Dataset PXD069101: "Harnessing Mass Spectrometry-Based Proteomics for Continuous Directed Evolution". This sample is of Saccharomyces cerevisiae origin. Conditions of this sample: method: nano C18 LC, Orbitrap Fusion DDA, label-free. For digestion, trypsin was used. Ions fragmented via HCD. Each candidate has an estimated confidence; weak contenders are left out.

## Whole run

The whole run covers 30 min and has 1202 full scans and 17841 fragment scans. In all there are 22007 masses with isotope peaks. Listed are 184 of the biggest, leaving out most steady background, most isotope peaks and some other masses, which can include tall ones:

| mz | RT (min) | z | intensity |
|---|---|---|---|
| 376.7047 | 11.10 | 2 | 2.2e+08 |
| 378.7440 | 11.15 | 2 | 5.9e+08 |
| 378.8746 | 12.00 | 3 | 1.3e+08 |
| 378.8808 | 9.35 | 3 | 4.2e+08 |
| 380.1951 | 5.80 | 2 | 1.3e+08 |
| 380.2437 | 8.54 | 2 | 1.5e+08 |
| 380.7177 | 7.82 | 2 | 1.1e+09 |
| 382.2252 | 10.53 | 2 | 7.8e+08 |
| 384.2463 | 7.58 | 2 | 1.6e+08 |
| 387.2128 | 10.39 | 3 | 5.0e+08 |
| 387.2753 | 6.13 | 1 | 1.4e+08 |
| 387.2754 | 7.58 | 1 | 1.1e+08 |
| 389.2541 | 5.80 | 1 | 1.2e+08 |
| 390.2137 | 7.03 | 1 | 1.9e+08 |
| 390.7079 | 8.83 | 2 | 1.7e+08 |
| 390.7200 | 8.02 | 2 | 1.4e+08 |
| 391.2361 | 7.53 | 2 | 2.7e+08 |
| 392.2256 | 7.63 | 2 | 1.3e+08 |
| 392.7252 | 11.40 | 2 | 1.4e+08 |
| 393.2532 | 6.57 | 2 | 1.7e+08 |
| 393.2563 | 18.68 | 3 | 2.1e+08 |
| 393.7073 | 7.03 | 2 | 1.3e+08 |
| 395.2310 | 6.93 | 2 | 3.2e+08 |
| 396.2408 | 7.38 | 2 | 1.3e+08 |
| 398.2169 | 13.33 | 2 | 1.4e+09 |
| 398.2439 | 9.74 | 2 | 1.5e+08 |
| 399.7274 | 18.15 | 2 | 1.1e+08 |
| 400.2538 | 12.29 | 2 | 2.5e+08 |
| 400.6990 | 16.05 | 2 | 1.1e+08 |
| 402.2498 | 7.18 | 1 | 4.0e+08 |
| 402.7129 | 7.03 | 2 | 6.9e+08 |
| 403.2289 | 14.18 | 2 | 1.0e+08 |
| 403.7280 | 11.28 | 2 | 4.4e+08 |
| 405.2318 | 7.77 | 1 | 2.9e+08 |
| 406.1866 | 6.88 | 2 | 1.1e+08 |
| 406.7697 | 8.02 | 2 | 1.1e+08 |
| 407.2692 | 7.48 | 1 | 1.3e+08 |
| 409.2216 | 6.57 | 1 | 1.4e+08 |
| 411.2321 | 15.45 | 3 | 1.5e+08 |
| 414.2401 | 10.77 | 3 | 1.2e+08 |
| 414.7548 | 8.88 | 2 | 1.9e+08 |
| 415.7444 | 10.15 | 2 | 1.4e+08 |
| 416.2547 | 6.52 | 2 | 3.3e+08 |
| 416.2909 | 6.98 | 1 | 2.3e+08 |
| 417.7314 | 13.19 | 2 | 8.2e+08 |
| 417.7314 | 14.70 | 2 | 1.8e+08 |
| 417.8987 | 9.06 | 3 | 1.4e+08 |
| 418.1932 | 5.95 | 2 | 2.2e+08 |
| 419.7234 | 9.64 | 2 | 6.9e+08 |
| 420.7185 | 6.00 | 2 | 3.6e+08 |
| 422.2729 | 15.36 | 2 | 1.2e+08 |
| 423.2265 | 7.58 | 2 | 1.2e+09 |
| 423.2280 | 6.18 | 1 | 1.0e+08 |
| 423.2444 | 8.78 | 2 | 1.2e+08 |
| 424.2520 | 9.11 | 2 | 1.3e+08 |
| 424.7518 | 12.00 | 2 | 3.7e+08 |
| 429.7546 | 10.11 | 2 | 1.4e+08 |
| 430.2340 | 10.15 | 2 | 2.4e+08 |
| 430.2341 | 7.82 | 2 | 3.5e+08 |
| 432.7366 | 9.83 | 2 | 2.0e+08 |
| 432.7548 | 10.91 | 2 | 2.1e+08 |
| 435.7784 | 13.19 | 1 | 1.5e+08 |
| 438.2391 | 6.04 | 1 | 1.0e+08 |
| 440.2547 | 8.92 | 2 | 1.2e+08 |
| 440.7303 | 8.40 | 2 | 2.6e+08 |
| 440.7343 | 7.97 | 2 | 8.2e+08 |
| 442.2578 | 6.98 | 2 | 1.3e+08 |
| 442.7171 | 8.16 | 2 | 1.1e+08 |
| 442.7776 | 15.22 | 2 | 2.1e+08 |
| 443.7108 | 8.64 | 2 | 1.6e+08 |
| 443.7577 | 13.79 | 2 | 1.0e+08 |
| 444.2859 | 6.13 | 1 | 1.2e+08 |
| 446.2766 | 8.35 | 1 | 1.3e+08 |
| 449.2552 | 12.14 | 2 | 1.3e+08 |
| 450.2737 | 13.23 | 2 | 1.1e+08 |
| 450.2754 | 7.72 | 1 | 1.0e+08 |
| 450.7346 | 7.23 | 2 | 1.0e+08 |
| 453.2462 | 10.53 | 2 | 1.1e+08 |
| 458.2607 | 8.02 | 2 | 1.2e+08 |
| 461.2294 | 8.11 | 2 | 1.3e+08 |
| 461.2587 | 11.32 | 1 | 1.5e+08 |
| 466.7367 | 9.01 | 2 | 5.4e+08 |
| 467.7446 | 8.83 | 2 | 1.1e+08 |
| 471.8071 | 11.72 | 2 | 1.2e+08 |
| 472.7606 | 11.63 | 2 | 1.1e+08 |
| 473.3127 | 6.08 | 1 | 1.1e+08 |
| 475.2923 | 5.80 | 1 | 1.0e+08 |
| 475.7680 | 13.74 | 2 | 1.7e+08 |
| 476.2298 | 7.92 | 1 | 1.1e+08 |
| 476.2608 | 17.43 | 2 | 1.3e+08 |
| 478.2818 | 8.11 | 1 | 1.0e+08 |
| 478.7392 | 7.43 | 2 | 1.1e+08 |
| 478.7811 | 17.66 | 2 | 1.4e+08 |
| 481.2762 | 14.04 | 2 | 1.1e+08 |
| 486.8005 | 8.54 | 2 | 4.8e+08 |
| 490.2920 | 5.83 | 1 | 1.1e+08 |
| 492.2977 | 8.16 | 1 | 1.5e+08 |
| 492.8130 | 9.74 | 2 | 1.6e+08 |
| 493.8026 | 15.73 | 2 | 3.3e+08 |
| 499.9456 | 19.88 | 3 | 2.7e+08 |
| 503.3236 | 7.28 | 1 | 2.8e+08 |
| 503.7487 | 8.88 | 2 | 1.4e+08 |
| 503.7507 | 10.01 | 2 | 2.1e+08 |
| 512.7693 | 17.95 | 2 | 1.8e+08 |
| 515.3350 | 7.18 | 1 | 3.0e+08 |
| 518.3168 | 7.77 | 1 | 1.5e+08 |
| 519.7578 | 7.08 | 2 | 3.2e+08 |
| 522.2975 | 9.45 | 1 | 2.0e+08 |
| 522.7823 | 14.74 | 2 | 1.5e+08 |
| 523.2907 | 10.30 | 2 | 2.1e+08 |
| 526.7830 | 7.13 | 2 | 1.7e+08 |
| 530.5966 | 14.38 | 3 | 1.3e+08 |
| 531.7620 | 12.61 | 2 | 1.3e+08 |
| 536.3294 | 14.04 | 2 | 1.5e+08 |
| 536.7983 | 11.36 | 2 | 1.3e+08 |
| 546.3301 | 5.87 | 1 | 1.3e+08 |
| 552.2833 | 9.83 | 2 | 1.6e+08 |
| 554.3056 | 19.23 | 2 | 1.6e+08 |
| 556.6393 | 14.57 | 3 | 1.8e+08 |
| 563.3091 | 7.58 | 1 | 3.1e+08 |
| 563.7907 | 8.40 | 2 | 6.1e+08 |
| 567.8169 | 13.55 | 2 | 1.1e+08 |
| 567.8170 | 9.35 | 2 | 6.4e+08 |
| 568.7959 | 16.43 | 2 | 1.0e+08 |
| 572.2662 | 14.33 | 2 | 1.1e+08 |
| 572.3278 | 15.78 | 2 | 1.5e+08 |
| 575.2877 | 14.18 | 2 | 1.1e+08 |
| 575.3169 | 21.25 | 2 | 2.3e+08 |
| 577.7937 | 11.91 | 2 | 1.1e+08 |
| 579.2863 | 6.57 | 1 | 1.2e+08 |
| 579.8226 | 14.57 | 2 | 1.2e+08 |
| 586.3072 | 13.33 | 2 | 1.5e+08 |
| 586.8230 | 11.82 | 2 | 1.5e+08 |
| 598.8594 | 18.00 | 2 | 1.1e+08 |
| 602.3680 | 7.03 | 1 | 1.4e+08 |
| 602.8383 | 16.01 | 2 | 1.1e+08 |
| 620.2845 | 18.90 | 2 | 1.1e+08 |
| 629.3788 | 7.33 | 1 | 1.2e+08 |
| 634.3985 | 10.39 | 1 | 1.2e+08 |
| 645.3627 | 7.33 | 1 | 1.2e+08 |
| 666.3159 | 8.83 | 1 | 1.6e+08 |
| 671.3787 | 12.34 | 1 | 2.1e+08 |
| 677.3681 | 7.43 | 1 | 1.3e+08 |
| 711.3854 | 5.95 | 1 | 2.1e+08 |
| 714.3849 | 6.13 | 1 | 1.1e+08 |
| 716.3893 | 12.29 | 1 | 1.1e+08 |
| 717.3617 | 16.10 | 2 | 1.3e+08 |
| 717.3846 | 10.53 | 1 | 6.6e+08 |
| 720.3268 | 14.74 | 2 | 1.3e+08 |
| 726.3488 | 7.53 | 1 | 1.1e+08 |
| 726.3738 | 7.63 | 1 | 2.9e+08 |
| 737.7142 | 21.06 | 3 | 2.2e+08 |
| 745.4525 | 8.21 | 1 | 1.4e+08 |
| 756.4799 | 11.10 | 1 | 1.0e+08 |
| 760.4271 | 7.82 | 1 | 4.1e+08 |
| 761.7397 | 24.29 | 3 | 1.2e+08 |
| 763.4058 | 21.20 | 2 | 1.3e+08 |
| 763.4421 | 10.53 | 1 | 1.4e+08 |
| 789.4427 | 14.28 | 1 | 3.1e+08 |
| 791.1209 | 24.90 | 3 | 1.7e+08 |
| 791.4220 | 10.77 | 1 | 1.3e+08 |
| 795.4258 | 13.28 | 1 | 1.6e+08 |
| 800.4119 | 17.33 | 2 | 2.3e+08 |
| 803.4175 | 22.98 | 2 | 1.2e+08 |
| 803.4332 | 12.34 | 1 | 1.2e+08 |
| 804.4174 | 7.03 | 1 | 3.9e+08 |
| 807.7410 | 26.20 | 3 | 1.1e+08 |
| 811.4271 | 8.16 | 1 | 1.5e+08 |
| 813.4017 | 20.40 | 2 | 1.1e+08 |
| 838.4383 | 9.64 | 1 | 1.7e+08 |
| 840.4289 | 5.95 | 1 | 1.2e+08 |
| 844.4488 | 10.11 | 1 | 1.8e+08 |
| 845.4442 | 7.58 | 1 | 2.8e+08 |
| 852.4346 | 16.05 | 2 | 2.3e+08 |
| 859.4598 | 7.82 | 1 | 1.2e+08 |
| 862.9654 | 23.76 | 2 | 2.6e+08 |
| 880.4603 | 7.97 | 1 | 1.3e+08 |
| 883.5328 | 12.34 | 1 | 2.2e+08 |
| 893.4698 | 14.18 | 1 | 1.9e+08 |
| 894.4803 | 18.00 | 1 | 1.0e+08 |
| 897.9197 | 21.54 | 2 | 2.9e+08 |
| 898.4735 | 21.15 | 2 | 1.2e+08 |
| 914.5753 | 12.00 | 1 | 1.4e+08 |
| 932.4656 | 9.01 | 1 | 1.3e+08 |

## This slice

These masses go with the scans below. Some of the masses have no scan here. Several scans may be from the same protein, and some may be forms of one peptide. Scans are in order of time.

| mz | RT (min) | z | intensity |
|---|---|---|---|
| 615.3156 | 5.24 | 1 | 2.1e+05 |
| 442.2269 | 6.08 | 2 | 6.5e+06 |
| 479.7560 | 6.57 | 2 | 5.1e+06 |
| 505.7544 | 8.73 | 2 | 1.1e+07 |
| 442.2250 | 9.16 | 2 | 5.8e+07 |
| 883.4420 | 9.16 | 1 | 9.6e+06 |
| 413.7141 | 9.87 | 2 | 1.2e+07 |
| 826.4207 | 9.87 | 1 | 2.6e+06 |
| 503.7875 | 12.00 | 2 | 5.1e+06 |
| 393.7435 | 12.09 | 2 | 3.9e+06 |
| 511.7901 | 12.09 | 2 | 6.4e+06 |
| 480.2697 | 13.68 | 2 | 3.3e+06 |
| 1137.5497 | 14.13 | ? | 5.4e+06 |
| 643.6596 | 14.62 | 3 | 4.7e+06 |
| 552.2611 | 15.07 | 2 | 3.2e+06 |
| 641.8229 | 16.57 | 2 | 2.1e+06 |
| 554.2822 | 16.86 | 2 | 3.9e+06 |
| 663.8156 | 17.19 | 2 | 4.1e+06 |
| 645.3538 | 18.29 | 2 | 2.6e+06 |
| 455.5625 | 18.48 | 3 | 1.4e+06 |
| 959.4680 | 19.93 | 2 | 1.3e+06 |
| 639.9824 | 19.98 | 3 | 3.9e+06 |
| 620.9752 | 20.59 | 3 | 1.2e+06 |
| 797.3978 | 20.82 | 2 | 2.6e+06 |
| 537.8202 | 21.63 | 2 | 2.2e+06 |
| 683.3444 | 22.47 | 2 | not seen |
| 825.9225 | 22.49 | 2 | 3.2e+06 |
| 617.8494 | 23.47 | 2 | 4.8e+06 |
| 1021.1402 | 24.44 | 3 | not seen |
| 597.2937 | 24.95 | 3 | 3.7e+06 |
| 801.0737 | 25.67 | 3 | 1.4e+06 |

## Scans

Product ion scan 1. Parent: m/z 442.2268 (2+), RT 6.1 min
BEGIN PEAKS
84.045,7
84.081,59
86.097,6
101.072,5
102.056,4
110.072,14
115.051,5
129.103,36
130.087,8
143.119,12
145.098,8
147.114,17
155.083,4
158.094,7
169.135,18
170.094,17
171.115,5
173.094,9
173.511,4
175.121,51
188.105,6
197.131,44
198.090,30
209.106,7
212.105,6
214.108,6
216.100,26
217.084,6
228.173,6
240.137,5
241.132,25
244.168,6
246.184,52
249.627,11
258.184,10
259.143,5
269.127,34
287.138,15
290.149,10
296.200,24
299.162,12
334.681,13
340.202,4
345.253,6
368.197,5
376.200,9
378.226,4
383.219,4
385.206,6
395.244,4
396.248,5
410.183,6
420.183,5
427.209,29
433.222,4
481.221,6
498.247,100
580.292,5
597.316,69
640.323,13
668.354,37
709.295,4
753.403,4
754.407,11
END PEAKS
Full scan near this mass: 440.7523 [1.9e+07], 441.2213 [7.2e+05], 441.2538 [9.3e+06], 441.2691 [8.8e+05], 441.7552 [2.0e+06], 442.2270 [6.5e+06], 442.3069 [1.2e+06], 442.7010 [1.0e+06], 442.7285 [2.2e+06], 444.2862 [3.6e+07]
Assigned peaks:
110.072	immonium H
115.051	b2
143.119	internal-AV-CO
145.098	internal-TA-CO
155.083	internal-TA-H2O
158.094	y1-NH3
171.115	internal-AV
173.094	internal-TA
175.121	y1
188.105	a3
198.090	b3-H2O
209.106	internal-AH
216.100	b3
249.627	y4²⁺
259.143	a4
269.127	b4-H2O
287.138	b4
290.149	y2
299.162	y5²⁺
334.681	y6²⁺
368.197	b5-H2O
376.200	y7-H2O²⁺
385.206	y7²⁺
410.183	y3-NH3
427.209	y3
433.222	precursor-H2O²⁺
481.221	y4-NH3
498.247	y4
580.292	y5-NH3
597.316	y5
668.354	y6
ID: GGTAVAHDR
Certainty: very high, 99%
From: ATP-dependent 6-phosphofructokinase subunit alpha (PFK1, P16861)

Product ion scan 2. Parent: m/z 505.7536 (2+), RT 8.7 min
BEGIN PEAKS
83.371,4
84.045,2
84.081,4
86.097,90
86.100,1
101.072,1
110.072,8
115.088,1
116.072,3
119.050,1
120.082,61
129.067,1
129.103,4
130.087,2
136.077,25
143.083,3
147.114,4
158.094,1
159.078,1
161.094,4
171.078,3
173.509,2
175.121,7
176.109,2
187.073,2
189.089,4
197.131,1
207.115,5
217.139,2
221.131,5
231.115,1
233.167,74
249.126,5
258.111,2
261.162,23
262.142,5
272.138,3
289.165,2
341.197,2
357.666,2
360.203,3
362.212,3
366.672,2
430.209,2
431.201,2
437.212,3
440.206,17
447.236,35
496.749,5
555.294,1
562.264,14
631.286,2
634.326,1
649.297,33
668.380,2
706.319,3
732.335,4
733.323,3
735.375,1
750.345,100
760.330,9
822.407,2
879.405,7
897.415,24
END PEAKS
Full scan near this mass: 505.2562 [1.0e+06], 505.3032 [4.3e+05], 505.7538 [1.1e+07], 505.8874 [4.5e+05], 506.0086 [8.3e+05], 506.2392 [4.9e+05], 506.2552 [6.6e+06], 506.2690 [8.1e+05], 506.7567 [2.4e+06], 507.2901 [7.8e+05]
Assigned peaks:
86.097	immonium L/I
120.082	immonium F
158.094	y1-NH3
159.078	internal-SA
161.094	internal-TS-CO
171.078	internal-TS-H2O
175.121	y1
189.089	internal-TS
221.131	internal-FT-CO
231.115	internal-FT-H2O
233.167	a2
249.126	internal-FT
261.162	b2
272.138	y2-NH3
289.165	y2
360.203	y3
362.212	b3
366.672	y7-H2O²⁺
430.209	y4-NH3
440.206	y8-H2O²⁺
447.236	y4
496.749	precursor-H2O²⁺
562.264	y5
631.286	y6-H2O
649.297	y6
732.335	y7-H2O
733.323	y7-NH3
750.345	y7
879.405	y8-H2O
897.415	y8
ID: IFTSDSANR
Certainty: very high, 99%
From: Single-stranded nucleic acid-binding protein (SBP1, P10080)

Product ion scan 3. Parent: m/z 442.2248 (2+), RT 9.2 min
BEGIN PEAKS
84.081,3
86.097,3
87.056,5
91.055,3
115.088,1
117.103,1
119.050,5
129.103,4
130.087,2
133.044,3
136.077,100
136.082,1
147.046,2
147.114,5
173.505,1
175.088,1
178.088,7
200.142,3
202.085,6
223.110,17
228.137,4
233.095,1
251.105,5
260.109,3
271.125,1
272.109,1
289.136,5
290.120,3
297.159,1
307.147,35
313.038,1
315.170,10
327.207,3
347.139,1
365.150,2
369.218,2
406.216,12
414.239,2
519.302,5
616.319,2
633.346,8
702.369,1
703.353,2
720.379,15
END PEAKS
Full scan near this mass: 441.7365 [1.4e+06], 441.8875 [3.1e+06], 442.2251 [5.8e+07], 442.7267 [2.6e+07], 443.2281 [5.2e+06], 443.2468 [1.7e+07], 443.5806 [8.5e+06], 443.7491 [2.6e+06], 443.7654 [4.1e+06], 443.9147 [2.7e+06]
Assigned peaks:
84.081	immonium K-NH3
86.097	immonium L/I
87.056	immonium N
129.103	y1-H2O
130.087	y1-NH3
133.044	immonium C(cam)
136.077	immonium Y
147.114	y1
200.142	internal-NL-CO
202.085	internal-SN
223.110	a2
228.137	internal-NL
233.095	b2-H2O
251.105	b2
260.109	internal-VC(+57.02)
289.136	y2-H2O
290.120	y2-NH3
297.159	internal-SNL-H2O
307.147	y2
315.170	internal-SNL
327.207	internal-NLV
347.139	b3-H2O
365.150	b3
406.216	y3
414.239	internal-SNLV
519.302	y4
616.319	y5-NH3
633.346	y5
702.369	y6-H2O
703.353	y6-NH3
720.379	y6
ID: YSNLVC(+57.02)K
Certainty: very high, 99%
From: Small ribosomal subunit protein uS13A (RPS18A, P0CX55)

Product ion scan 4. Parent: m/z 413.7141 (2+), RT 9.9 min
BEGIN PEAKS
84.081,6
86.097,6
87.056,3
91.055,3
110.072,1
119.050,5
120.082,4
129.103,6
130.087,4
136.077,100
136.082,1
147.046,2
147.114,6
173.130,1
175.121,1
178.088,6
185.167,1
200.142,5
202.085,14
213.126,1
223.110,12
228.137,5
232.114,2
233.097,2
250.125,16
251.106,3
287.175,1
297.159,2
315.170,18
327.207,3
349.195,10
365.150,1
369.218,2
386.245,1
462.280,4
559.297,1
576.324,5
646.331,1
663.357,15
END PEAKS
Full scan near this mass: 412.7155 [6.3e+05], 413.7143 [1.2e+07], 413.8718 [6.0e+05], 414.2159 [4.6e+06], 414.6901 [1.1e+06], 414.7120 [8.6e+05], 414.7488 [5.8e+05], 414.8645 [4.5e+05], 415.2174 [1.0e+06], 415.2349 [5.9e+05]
Against scan 3, the neutral mass is about 57.02 Da lighter. Recurring here: that scan's b2, b3 and y1. Moved by the same mass: that scan's y2 to 250.125, y3 to 349.195, y4 to 462.280, y5 to 576.324, y6 to 663.357.
Assigned peaks:
84.081	immonium K-NH3
86.097	immonium L/I
87.056	immonium N
129.103	y1-H2O
130.087	y1-NH3
136.077	immonium Y
147.114	y1
200.142	internal-NL-CO
202.085	internal-SN
223.110	a2
228.137	internal-NL
232.114	y2-H2O
233.097	y2-NH3
250.125	y2
251.106	b2
297.159	internal-SNL-H2O
315.170	internal-SNL
327.207	internal-NLV
349.195	y3
365.150	b3
462.280	y4
559.297	b5-H2O
576.324	y5
646.331	y6-NH3
663.357	y6
ID: YSNLVCK
Certainty: very high, 99%
From: Small ribosomal subunit protein uS13A (RPS18A, P0CX55)

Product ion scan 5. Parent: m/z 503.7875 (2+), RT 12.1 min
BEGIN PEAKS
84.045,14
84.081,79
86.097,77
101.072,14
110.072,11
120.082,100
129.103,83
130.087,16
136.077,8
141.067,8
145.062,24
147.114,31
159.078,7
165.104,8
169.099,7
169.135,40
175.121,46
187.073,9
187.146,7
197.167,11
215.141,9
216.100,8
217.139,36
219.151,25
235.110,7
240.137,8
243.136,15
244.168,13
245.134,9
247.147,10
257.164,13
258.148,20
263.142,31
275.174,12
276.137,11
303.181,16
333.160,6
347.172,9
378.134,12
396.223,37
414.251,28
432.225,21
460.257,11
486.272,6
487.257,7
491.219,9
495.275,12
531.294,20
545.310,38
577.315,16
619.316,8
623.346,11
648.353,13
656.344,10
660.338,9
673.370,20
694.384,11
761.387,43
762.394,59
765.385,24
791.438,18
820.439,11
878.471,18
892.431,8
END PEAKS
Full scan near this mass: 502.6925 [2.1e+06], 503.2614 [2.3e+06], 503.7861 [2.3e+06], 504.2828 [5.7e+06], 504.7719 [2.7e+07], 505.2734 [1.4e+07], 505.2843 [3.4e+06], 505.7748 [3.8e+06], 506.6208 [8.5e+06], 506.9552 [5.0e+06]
Assigned peaks:
84.045	immonium Q-NH3
84.081	immonium K-NH3
86.097	immonium L/I
101.072	immonium Q
120.082	immonium F
129.103	y1-H2O
130.087	y1-NH3
147.114	y1
257.164	y2-H2O
258.148	y2-NH3
275.174	y2
378.134	internal-DDF
491.219	internal-IDDF
495.275	precursor-NH3²⁺
619.316	b5
765.385	y6
878.471	y7
ID: KIDDFIQK
Certainty: very high, 99%
From: Zinc finger chaperone ZPR1 (ZPR1, P53303)
Probable co-eluting peptide: LMTEAIGDR, 2+, precursor 503.26. Ions: y1 175.121, b2 245.134, y3 347.172, y4 460.257, y5 531.294, y6 660.338, y7 761.387, y8 892.431

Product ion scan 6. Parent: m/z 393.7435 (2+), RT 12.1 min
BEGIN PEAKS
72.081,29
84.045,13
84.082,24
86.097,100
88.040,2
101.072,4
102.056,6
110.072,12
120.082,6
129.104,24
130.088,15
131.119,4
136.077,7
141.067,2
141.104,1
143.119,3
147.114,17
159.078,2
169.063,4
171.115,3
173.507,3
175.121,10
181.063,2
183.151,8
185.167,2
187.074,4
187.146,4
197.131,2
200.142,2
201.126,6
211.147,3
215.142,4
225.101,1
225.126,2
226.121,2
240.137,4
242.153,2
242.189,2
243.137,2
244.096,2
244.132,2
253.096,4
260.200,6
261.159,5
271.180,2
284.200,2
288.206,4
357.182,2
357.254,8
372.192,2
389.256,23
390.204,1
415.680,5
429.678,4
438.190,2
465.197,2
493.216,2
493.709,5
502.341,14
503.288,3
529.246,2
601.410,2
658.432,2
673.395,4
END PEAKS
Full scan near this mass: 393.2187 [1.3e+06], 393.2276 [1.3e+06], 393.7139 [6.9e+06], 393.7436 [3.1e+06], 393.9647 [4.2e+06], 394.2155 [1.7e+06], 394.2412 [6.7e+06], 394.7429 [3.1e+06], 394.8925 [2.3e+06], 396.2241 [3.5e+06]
Assigned peaks:
84.045	immonium E-H2O
84.082	immonium K-NH3
86.097	immonium L/I
102.056	immonium E
129.104	y1-H2O
130.088	y1-NH3
143.119	a2
147.114	y1
171.115	b2
244.132	y2-NH3
261.159	y2
284.200	b3
357.182	internal-LEN
372.192	y3-H2O
390.204	y3
503.288	y4
673.395	y6
ID: IGILENK
Certainty: high, 90%
From: ATP-dependent 6-phosphofructokinase subunit alpha (PFK1, P16861)

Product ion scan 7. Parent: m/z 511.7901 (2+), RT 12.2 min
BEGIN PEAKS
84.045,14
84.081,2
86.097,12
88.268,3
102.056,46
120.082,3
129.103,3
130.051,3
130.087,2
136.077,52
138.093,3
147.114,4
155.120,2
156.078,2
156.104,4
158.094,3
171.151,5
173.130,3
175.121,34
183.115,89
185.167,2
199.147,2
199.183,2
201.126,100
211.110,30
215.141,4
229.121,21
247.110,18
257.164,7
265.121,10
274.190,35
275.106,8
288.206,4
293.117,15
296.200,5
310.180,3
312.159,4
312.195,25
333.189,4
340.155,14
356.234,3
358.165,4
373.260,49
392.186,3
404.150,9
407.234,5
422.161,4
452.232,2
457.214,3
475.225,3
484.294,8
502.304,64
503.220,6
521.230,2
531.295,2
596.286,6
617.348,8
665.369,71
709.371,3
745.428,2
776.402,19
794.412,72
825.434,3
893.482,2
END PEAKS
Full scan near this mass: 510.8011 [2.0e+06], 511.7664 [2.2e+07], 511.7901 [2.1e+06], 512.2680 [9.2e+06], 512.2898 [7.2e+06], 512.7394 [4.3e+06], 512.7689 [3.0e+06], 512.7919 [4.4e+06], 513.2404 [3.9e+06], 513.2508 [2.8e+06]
Assigned peaks:
86.097	immonium L/I
156.078	y1
173.130	a2
183.115	b2-H2O
201.126	b2
296.200	b3-H2O
452.232	y5
596.286	y7
709.371	y8
ID: VTIIGSGPAAH
Certainty: very high, 98%
From: Thioredoxin reductase 1 (TRR1, P29509) (or a close relative)

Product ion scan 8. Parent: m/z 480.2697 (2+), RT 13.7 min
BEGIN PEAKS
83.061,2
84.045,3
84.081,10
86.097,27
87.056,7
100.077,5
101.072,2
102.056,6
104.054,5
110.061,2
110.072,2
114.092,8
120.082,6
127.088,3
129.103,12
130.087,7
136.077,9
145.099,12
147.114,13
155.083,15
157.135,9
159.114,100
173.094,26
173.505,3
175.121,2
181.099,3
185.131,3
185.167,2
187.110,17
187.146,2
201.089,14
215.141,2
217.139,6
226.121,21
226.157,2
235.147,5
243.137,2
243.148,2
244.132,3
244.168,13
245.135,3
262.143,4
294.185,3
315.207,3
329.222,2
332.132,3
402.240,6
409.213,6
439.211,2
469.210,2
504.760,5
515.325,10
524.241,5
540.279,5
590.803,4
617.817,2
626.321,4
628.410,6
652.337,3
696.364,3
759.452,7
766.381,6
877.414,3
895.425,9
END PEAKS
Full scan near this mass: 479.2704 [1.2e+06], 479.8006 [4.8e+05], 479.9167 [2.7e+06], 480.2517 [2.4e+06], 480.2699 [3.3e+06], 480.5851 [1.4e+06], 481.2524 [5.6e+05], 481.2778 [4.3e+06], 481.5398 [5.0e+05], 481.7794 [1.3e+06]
Assigned peaks:
84.045	immonium E-H2O
84.081	immonium K-NH3
86.097	immonium L/I
102.056	immonium E
104.054	immonium M
129.103	y1-H2O
130.087	y1-NH3
147.114	y1
173.094	a2
201.089	b2
226.157	y2-H2O
244.168	y2
315.207	y3
332.132	b3
402.240	y4
515.325	y5
628.410	y6
759.452	y7
ID: AEMIISAPK
Certainty: very high, 99%
From: Urea amidolyase (DUR1,2, P32528)
Probable co-eluting peptide: SVATAIENKDFDK, 3+, precursor 479.92. Ions: b2 187.110, y2 262.143, y3 409.213, y4 524.241, y5 652.337, y6 766.381, y7 895.425

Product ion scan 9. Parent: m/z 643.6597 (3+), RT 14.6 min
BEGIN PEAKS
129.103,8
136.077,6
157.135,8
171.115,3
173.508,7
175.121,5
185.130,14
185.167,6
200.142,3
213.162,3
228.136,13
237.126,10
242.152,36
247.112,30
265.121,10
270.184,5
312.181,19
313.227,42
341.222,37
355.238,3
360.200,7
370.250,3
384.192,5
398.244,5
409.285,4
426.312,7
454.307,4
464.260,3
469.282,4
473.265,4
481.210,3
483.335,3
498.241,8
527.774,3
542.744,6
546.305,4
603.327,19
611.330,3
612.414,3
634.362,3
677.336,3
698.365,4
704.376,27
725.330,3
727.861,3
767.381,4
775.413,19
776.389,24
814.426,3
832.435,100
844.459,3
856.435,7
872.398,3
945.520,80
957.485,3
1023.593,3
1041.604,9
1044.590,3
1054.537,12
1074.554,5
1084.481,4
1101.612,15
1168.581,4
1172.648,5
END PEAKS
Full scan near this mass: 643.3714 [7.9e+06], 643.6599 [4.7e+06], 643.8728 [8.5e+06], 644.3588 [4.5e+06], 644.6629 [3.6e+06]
Assigned peaks:
136.077	immonium Y
175.121	y1
237.126	a2
247.112	b2-H2O
265.121	b2
312.181	y2
360.200	b3-H2O
384.192	internal-PTGQ
527.774	y10²⁺
611.330	y5
677.336	y13²⁺
698.365	y6
727.861	y14²⁺
767.381	y15-H2O²⁺
776.389	y15²⁺
856.435	y8
957.485	y9
1054.537	y10
1168.581	y11
ID: YTIPTGQNPTGTSIADHR
Certainty: very high, 99%
From: Aromatic/aminoadipate aminotransferase 1 (ARO8, P53090)

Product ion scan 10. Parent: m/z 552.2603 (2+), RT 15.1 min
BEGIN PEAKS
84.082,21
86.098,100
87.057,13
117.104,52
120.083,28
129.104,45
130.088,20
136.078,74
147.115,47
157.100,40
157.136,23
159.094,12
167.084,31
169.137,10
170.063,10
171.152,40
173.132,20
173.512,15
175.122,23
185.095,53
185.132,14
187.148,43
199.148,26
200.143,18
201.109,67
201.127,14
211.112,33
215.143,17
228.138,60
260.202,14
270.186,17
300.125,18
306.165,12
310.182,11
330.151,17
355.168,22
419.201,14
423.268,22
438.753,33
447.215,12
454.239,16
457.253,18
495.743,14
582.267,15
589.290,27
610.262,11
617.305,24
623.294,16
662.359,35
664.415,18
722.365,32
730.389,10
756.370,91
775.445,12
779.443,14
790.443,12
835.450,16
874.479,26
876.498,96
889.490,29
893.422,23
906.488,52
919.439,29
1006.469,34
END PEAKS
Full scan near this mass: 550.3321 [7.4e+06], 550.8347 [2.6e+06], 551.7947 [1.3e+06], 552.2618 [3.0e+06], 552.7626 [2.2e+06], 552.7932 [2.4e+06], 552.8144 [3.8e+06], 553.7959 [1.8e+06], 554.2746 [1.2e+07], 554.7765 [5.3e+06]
Assigned peaks:
84.082	immonium K-NH3
120.083	immonium F
129.104	y1-H2O
130.088	y1-NH3
136.078	immonium Y
147.115	y1
157.100	a2
167.084	b2-H2O
185.095	b2
300.125	internal-PSD
310.182	y2
330.151	b3-H2O
457.253	y3
610.262	internal-PSDFY
756.370	y6
919.439	y7
1006.469	y8
ID: PSYPSDFYK
Certainty: very high, 99%
From: Trans-aconitate 3-methyltransferase (TMT1, P32643)

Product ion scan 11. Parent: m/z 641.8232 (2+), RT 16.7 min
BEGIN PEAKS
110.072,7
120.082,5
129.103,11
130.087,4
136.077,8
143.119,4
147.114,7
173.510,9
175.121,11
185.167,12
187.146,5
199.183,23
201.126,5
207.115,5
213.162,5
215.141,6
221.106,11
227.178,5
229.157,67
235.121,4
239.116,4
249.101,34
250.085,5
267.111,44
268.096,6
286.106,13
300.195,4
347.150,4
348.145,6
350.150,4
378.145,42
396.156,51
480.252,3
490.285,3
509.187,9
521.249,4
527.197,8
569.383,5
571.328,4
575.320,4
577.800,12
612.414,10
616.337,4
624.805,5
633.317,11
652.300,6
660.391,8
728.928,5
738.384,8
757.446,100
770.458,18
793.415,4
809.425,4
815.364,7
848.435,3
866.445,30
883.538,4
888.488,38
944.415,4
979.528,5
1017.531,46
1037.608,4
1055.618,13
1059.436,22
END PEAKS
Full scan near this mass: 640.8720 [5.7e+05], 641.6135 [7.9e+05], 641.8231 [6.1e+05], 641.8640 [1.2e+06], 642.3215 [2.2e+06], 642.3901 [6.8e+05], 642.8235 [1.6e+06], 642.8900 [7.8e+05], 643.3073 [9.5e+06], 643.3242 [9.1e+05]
Assigned peaks:
136.077	immonium Y
175.121	y1
286.106	b3-H2O
575.320	y5
738.384	y6
809.425	y7
848.435	y8-H2O
866.445	y8
979.528	y9
ID: DSTIGAYSALER
Certainty: high, 90%
From: ATP-dependent 6-phosphofructokinase subunit alpha (PFK1, P16861)

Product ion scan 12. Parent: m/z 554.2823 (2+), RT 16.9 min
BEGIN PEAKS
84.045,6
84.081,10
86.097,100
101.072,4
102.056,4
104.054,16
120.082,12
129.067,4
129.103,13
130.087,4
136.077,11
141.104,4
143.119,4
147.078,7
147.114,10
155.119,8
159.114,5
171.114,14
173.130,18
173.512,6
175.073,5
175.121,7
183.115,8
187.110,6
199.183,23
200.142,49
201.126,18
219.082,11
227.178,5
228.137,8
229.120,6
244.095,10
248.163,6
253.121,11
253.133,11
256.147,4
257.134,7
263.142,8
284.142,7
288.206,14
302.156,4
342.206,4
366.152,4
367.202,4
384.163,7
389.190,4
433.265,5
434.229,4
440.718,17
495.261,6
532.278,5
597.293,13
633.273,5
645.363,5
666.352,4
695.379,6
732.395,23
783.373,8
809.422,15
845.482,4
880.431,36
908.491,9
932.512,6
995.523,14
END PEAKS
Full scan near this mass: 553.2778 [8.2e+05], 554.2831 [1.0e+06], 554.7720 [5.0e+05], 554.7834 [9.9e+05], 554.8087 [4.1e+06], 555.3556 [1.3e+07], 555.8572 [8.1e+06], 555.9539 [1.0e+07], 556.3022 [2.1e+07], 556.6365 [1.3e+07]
Assigned peaks:
84.045	immonium E-H2O
84.081	immonium K-NH3
86.097	immonium L/I
102.056	immonium E
129.103	y1-H2O
130.087	y1-NH3
136.077	immonium Y
147.114	y1
200.142	a2
228.137	b2
248.163	y2
434.229	y4
440.718	y7²⁺
597.293	y5
633.273	internal-PWYGE
783.373	y6
880.431	y7
ID: NIPWYGETK
Certainty: very high, 99%
From: Urea amidolyase (DUR1,2, P32528)

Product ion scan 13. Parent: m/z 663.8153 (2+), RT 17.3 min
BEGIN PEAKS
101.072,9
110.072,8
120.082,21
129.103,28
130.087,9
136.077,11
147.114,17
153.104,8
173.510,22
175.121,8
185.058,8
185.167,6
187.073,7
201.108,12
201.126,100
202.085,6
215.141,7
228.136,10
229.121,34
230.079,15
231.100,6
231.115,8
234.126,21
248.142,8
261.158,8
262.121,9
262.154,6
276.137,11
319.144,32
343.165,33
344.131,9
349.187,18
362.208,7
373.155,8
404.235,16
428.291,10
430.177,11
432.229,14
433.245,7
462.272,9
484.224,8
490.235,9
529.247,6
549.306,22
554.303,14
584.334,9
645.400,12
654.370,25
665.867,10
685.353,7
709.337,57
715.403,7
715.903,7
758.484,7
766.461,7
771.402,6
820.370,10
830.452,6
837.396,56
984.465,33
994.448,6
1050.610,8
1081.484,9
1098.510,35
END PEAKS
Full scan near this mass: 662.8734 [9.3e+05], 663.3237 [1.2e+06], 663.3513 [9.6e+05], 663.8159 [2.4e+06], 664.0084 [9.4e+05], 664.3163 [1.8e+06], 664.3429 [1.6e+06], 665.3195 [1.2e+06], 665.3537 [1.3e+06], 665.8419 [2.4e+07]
Assigned peaks:
101.072	immonium Q
120.082	immonium F
175.121	y1
201.126	a2
228.136	internal-IN
229.121	b2
234.126	internal-NF-CO
248.142	internal-FQ-CO
262.121	internal-NF
262.154	y2
276.137	internal-FQ
343.165	b3
349.187	y3
462.272	y4
484.224	y8-NH3²⁺
490.235	b4
549.306	y5
709.337	y6
820.370	y7-NH3
837.396	y7
984.465	y8
1081.484	y9-NH3
1098.510	y9
ID: DINFQC(+57.02)SLSSR
Certainty: very high, 99%
From: Elongation factor 3A (YEF3, P16521)

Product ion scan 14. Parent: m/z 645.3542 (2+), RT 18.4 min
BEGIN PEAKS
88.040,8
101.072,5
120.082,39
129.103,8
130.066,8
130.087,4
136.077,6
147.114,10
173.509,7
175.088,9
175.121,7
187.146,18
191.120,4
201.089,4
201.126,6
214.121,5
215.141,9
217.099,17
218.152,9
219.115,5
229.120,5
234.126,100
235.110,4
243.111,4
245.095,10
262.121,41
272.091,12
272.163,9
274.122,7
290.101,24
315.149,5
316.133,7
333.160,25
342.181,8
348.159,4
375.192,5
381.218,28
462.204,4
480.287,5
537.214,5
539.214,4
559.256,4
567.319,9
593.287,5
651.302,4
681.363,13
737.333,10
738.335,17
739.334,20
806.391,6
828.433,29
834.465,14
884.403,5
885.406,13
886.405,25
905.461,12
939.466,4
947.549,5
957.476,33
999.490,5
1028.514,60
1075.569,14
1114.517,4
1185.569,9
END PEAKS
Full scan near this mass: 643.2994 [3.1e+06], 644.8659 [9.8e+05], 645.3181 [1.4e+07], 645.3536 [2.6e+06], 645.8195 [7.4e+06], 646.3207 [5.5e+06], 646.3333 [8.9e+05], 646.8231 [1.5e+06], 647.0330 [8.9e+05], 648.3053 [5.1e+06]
Assigned peaks:
101.072	immonium Q
175.121	y1
187.146	a2
215.141	b2
272.163	b3
806.391	y7
905.461	y8
999.490	b10-NH3
1075.569	y10
ID: TIGIVEMSQGVR
Certainty: high, 90%
From: Urea amidolyase (DUR1,2, P32528)

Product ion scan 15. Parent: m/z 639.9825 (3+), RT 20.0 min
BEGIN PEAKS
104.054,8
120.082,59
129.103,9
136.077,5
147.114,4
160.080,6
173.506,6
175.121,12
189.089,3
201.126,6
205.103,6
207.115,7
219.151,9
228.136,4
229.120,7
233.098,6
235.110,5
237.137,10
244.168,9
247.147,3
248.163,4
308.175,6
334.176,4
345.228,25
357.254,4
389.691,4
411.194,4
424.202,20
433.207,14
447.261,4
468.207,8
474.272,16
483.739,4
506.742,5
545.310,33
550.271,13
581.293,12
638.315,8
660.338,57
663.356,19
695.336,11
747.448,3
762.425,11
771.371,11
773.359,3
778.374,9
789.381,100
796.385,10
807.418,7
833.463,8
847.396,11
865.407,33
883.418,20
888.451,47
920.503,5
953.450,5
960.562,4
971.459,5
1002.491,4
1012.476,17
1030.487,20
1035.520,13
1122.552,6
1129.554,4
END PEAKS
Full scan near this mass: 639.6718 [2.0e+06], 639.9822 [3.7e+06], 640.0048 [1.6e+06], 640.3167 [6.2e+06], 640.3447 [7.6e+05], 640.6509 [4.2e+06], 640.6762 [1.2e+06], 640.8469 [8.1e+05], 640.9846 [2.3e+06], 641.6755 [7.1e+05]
Assigned peaks:
120.082	immonium F
175.121	y1
189.089	internal-TS
201.126	internal-VE-CO
207.115	internal-SF-CO
219.151	internal-FV-CO
228.136	internal-IGG
229.120	internal-VE
235.110	internal-SF
237.137	b2
247.147	internal-FV
308.175	b3
345.228	y3
389.691	b8-H2O²⁺
433.207	b9-H2O²⁺
468.207	b4
474.272	y4
506.742	b10-H2O²⁺
545.310	y5
581.293	b5
638.315	b6
660.338	y6
695.336	b7
771.371	y7-H2O
778.374	b8-H2O
789.381	y7
796.385	b8
865.407	b9-H2O
883.418	b9
888.451	y8
1002.491	a10
1012.476	b10-H2O
1030.487	b10
1035.520	y9
1122.552	y10
1129.554	b11
ID: VHAC(+57.02)IGGTSFVEDAEGLR
Certainty: very high, 99%
From: ATP-dependent RNA helicase eIF4A (TIF1, P10081)

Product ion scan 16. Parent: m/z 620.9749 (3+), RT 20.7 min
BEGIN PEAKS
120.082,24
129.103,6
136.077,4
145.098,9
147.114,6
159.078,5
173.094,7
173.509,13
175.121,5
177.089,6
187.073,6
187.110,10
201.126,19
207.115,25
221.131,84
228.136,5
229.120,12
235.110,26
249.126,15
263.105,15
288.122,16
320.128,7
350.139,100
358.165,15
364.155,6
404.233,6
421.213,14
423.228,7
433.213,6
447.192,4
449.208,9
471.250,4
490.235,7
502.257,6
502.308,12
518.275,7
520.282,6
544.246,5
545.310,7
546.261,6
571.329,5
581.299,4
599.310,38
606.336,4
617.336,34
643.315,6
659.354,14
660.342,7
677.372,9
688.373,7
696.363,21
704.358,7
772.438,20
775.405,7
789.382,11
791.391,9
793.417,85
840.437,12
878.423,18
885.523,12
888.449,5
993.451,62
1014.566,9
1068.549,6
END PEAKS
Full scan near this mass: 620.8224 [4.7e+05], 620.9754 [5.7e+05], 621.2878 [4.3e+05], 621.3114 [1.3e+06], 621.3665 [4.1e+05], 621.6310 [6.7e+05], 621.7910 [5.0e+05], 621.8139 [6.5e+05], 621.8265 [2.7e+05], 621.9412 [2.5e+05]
Against scan 15, this peptide measures about 57.02 Da lighter. The peaks in common include scan 15's y1, y5, y6, y7 and y8.
Assigned peaks:
120.082	immonium F
175.121	y1
545.310	y5
643.315	y6-NH3
660.342	y6
789.382	y7
888.449	y8
ID: VHACIGGTSFVEDAEGLR
Certainty: high, 85%
Competing matches: another sequence or form - very low, 15%
From: ATP-dependent RNA helicase eIF4A (TIF1, P10081)

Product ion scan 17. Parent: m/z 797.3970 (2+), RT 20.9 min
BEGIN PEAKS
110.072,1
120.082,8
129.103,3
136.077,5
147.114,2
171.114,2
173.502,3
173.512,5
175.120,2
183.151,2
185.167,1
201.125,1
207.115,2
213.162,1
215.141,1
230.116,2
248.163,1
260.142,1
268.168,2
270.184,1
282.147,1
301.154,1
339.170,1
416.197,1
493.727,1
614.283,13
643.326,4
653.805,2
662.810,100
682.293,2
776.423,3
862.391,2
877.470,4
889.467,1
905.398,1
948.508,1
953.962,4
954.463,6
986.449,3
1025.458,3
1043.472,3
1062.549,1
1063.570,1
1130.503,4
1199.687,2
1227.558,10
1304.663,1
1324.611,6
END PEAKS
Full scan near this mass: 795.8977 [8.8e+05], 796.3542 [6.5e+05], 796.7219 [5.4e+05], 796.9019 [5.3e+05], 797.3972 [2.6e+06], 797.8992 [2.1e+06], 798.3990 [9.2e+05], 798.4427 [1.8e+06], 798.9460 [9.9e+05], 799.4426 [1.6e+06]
Assigned peaks:
120.082	immonium F
136.077	immonium Y
171.114	b2
175.120	y1
270.184	b3
282.147	internal-PPS
339.170	internal-PPSG
493.727	y8²⁺
614.283	y11²⁺
643.326	y5
653.805	y12-H2O²⁺
662.810	y12²⁺
986.449	y8
1025.458	y9-H2O
1043.472	y9
1130.503	y10
1227.558	y11
1324.611	y12
ID: IGVPPSGPMDAYSFR
Certainty: very high, 99%
From: Urea amidolyase (DUR1,2, P32528)

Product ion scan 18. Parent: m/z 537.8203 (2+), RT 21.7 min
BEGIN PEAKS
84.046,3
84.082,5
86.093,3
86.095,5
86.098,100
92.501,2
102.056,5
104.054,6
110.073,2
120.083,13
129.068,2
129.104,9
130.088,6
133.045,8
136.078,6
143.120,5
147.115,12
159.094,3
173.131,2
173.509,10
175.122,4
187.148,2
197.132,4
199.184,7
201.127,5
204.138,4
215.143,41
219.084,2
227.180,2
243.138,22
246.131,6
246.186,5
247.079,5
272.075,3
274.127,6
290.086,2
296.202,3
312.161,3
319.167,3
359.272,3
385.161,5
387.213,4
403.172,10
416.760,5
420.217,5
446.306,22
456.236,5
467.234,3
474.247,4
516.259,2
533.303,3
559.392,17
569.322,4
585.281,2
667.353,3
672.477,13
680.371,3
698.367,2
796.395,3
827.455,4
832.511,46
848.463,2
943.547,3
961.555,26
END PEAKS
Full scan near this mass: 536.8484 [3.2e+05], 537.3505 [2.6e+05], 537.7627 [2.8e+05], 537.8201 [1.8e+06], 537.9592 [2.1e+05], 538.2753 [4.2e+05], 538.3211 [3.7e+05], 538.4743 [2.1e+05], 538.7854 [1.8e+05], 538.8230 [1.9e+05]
Assigned peaks:
84.046	immonium E-H2O
84.082	immonium K-NH3
86.098	immonium L/I
102.056	immonium E
129.104	y1-H2O
130.088	y1-NH3
133.045	immonium C(cam)
147.115	y1
173.131	internal-IS-CO
199.184	internal-LI-CO
201.127	internal-IS
215.143	a2
227.180	internal-LI
243.138	b2
246.131	internal-C(+57.02)L-CO
246.186	y2
272.075	internal-EC(+57.02)-H2O
274.127	internal-C(+57.02)L
290.086	internal-EC(+57.02)
359.272	y3
385.161	b3-H2O
387.213	internal-C(+57.02)LI
403.172	b3
416.760	y7²⁺
446.306	y4
474.247	internal-C(+57.02)LIS
516.259	b4
559.392	y5
672.477	y6
698.367	b6-H2O
832.511	y7
943.547	y8-H2O
961.555	y8
ID: IEC(+57.02)LISLVK
Certainty: very high, 99%
From: Urea amidolyase (DUR1,2, P32528)

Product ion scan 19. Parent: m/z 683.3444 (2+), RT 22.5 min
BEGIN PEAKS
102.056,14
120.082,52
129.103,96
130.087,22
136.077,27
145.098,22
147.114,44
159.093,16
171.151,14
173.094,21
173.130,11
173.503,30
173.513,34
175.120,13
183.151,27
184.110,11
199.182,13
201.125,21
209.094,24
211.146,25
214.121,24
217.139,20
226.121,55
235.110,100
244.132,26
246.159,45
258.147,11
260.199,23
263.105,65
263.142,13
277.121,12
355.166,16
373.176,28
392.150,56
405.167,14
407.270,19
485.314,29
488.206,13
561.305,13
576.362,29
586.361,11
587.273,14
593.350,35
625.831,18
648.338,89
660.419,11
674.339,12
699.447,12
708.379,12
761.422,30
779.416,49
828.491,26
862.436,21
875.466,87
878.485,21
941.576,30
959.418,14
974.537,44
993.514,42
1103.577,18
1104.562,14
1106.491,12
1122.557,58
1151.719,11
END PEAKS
Assigned peaks:
102.056	immonium E
120.082	immonium F
129.103	y1-H2O
130.087	y1-NH3
147.114	y1
159.093	immonium W
226.121	b2-H2O
244.132	b2
260.199	y2
355.166	b3-H2O
373.176	b3
407.270	y3
488.206	b4
587.273	b5
593.350	y4
625.831	y10²⁺
674.339	precursor-H2O²⁺
708.379	y5
779.416	y6
878.485	y7
959.418	b8
993.514	y8
1106.491	b9
1122.557	y9
ID: DKEDVADWFIK
Certainty: very high, 99%
From: Trans-aconitate 3-methyltransferase (TMT1, P32643)

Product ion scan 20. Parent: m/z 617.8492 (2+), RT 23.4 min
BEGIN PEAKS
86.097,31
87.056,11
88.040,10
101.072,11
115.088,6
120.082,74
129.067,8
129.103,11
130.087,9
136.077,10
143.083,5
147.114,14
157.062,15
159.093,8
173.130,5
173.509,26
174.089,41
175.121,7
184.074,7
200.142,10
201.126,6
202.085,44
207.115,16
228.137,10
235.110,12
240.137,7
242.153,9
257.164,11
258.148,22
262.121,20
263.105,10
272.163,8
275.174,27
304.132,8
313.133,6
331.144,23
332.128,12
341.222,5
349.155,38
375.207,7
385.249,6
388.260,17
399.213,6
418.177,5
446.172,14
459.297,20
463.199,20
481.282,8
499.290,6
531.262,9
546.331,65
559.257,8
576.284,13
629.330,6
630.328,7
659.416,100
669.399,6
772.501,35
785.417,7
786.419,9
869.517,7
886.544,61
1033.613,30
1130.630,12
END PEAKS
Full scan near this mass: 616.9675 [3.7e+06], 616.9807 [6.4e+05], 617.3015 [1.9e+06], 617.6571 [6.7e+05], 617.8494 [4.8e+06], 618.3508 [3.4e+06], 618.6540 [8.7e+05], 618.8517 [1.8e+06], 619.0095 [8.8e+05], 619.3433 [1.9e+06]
Assigned peaks:
86.097	immonium L/I
87.056	a1
101.072	immonium Q
120.082	immonium F
129.103	y1-H2O
130.087	y1-NH3
147.114	y1
173.130	internal-LS-CO
174.089	a2
184.074	b2-H2O
200.142	internal-NI-CO
201.126	internal-LS
202.085	b2
207.115	internal-SF-CO
228.137	internal-NI
235.110	internal-SF
242.153	internal-IQ
257.164	y2-H2O
258.148	y2-NH3
262.121	internal-FN
272.163	internal-LSA
275.174	y2
331.144	b3-H2O
332.128	b3-NH3
341.222	internal-NIL
349.155	b3
375.207	internal-FNI
385.249	internal-ILSA
388.260	y3
446.172	b4-NH3
459.297	y4
463.199	b4
546.331	y5
559.257	b5-NH3
576.284	b5
659.416	y6
772.501	y7
869.517	y8-NH3
886.544	y8
1033.613	y9
ID: NSFNILSAIQK
Certainty: very high, 99%
From: ATP-dependent RNA helicase DBP5 (DBP5, P20449)

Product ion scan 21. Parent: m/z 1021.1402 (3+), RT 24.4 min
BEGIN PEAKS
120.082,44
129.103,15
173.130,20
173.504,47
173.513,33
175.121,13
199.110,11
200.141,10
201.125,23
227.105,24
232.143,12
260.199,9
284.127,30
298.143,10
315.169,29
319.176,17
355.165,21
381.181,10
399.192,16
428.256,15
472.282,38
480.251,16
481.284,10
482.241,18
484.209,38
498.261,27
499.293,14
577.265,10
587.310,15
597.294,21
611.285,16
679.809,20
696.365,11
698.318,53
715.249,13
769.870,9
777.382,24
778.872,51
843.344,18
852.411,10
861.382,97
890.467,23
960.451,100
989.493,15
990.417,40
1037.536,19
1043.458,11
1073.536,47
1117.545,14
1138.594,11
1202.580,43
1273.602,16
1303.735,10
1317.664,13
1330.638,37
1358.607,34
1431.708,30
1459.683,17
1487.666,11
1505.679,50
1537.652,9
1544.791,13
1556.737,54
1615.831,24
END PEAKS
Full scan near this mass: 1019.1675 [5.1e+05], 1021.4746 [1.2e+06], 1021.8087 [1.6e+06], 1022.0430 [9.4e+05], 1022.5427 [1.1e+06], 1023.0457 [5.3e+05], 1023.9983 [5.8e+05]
Assigned peaks:
120.082	immonium F
173.130	internal-VT-CO
175.121	y1
199.110	internal-PE-CO
201.125	internal-VT
227.105	internal-PE
232.143	y2
284.127	internal-PEG
298.143	b3-H2O
319.176	y3
355.165	internal-PEGA
399.192	b4-H2O
482.241	y4
484.209	internal-PEGAE
498.261	b5-H2O
597.294	internal-PEGAEI
611.285	y5
679.809	b12²⁺
698.318	y6
715.249	internal-PDEEED
769.870	y14-H2O²⁺
778.872	y14²⁺
852.411	y15²⁺
861.382	y7
960.451	y8
1073.536	y9
1202.580	y10
1330.638	y12
1358.607	b12
1459.683	y13
1487.666	b13-H2O
1505.679	b13
1556.737	y14
ID: ESVTVKPDEEEDFPEGAEIVYSEYSGR
Certainty: very high, 99%
From: Urea amidolyase (DUR1,2, P32528)

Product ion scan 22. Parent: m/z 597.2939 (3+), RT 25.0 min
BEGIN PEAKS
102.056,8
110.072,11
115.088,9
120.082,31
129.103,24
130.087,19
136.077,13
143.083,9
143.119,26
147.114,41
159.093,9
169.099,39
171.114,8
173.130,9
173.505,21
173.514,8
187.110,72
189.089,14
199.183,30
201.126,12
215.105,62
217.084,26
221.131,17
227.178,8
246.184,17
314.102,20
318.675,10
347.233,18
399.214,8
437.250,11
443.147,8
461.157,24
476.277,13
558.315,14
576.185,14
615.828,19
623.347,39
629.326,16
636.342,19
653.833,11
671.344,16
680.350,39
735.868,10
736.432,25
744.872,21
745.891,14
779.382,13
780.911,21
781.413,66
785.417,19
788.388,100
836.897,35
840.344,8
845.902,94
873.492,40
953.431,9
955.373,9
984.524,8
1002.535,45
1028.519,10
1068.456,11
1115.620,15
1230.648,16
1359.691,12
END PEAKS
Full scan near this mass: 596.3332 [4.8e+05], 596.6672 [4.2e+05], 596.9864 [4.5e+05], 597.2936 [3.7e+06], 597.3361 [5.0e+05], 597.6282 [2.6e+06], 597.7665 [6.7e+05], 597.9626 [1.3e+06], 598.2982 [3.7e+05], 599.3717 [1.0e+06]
Assigned peaks:
102.056	immonium E
110.072	immonium H
120.082	immonium F
129.103	y1-H2O
130.087	y1-NH3
147.114	y1
173.130	internal-TV-CO
187.110	a2
189.089	internal-SE-CO
201.126	internal-TV
215.105	b2
217.084	internal-SE
246.184	y2
347.233	y3
437.250	y7²⁺
461.157	internal-DSEE
476.277	y4
558.315	y9²⁺
615.828	y10²⁺
623.347	y5
671.344	y11-H2O²⁺
680.350	y11²⁺
735.868	y12-H2O²⁺
736.432	y6
744.872	y12²⁺
779.382	y13-H2O²⁺
788.388	y13²⁺
836.897	y14-H2O²⁺
845.902	y14²⁺
873.492	y7
984.524	y8-H2O
1002.535	y8
1115.620	y9
1230.648	y10
1359.691	y11
ID: VDSEEDIEHIFETVK
Certainty: very high, 99%
From: Urea amidolyase (DUR1,2, P32528)

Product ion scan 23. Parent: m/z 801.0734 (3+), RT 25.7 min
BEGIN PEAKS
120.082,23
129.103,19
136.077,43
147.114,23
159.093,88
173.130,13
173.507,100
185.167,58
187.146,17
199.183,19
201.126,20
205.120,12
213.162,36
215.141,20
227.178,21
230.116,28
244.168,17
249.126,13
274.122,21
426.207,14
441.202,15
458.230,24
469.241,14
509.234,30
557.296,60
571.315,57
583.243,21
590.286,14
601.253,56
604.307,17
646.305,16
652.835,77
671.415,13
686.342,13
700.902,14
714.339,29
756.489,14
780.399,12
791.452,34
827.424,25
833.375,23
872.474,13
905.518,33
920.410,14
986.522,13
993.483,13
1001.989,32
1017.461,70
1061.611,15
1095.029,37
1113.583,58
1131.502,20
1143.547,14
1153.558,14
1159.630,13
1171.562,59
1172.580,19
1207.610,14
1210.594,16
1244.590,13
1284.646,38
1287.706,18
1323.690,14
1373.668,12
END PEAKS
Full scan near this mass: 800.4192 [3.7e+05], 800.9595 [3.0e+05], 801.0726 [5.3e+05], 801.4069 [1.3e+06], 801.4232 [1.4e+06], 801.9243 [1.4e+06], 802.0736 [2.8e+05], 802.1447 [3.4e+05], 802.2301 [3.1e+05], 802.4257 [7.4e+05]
Assigned peaks:
120.082	immonium F
129.103	y1-H2O
136.077	immonium Y
147.114	y1
159.093	immonium W
185.167	a2
213.162	b2
509.234	y9²⁺
590.286	y5
646.305	internal-PTFHY
833.375	y7
920.410	y8
993.483	y17-NH3²⁺
1001.989	y17²⁺
1017.461	y9
1095.029	y18²⁺
1131.502	y10
1244.590	y11
ID: VIWPTFHYILNPSNEGEQEK
Certainty: high, 90%
From: Trehalose-phosphatase (TPS2, P31688)

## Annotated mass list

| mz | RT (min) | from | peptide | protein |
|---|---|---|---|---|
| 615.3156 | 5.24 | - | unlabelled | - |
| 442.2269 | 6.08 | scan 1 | GGTAVAHDR | PFK1 |
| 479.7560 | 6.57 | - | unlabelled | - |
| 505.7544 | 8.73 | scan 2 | IFTSDSANR | SBP1 |
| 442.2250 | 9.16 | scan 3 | YSNLVC(+57.02)K | RPS18A |
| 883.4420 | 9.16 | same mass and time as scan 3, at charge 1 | YSNLVC(+57.02)K | RPS18A |
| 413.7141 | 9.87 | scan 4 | YSNLVCK | RPS18A |
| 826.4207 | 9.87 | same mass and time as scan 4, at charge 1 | YSNLVCK | RPS18A |
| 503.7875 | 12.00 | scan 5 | KIDDFIQK | ZPR1 |
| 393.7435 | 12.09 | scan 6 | IGILENK | PFK1 |
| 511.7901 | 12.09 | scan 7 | VTIIGSGPAAH | TRR1 (or a close relative) |
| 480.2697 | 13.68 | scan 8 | AEMIISAPK | DUR1,2 |
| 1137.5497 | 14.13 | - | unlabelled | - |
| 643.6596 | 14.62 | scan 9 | YTIPTGQNPTGTSIADHR | ARO8 |
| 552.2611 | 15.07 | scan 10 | PSYPSDFYK | TMT1 |
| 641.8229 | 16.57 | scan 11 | DSTIGAYSALER | PFK1 |
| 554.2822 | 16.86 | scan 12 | NIPWYGETK | DUR1,2 |
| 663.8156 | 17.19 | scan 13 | DINFQC(+57.02)SLSSR | YEF3 |
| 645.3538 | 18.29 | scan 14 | TIGIVEMSQGVR | DUR1,2 |
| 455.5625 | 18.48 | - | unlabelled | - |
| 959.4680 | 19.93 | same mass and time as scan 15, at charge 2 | VHAC(+57.02)IGGTSFVEDAEGLR | TIF1 |
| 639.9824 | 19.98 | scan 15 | VHAC(+57.02)IGGTSFVEDAEGLR | TIF1 |
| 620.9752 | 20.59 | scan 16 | VHACIGGTSFVEDAEGLR | TIF1 |
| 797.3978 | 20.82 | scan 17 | IGVPPSGPMDAYSFR | DUR1,2 |
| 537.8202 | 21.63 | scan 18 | IEC(+57.02)LISLVK | DUR1,2 |
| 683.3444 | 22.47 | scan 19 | DKEDVADWFIK | TMT1 |
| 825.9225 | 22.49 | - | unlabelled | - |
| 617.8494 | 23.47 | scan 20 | NSFNILSAIQK | DBP5 |
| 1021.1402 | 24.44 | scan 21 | ESVTVKPDEEEDFPEGAEIVYSEYSGR | DUR1,2 |
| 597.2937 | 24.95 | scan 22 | VDSEEDIEHIFETVK | DUR1,2 |
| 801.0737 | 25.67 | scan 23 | VIWPTFHYILNPSNEGEQEK | TPS2 |

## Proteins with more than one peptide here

- Scans 1, 6 and 11: 3 peptides of ATP-dependent 6-phosphofructokinase subunit alpha (PFK1, P16861). These scans cover residues 363-374, 492-500 and 526-532 of its 987 residues.
- Scans 8, 12, 14, 17, 18, 21 and 22: 7 peptides of Urea amidolyase (DUR1,2, P32528). These scans cover residues 270-278, 801-815, 1103-1117, 1463-1471, 1475-1486, 1747-1773 and 1799-1807 of its 1835 residues.
- Scans 10 and 19: 2 peptides of Trans-aconitate 3-methyltransferase (TMT1, P32643). These scans cover residues 19-27 and 260-270 of its 299 residues.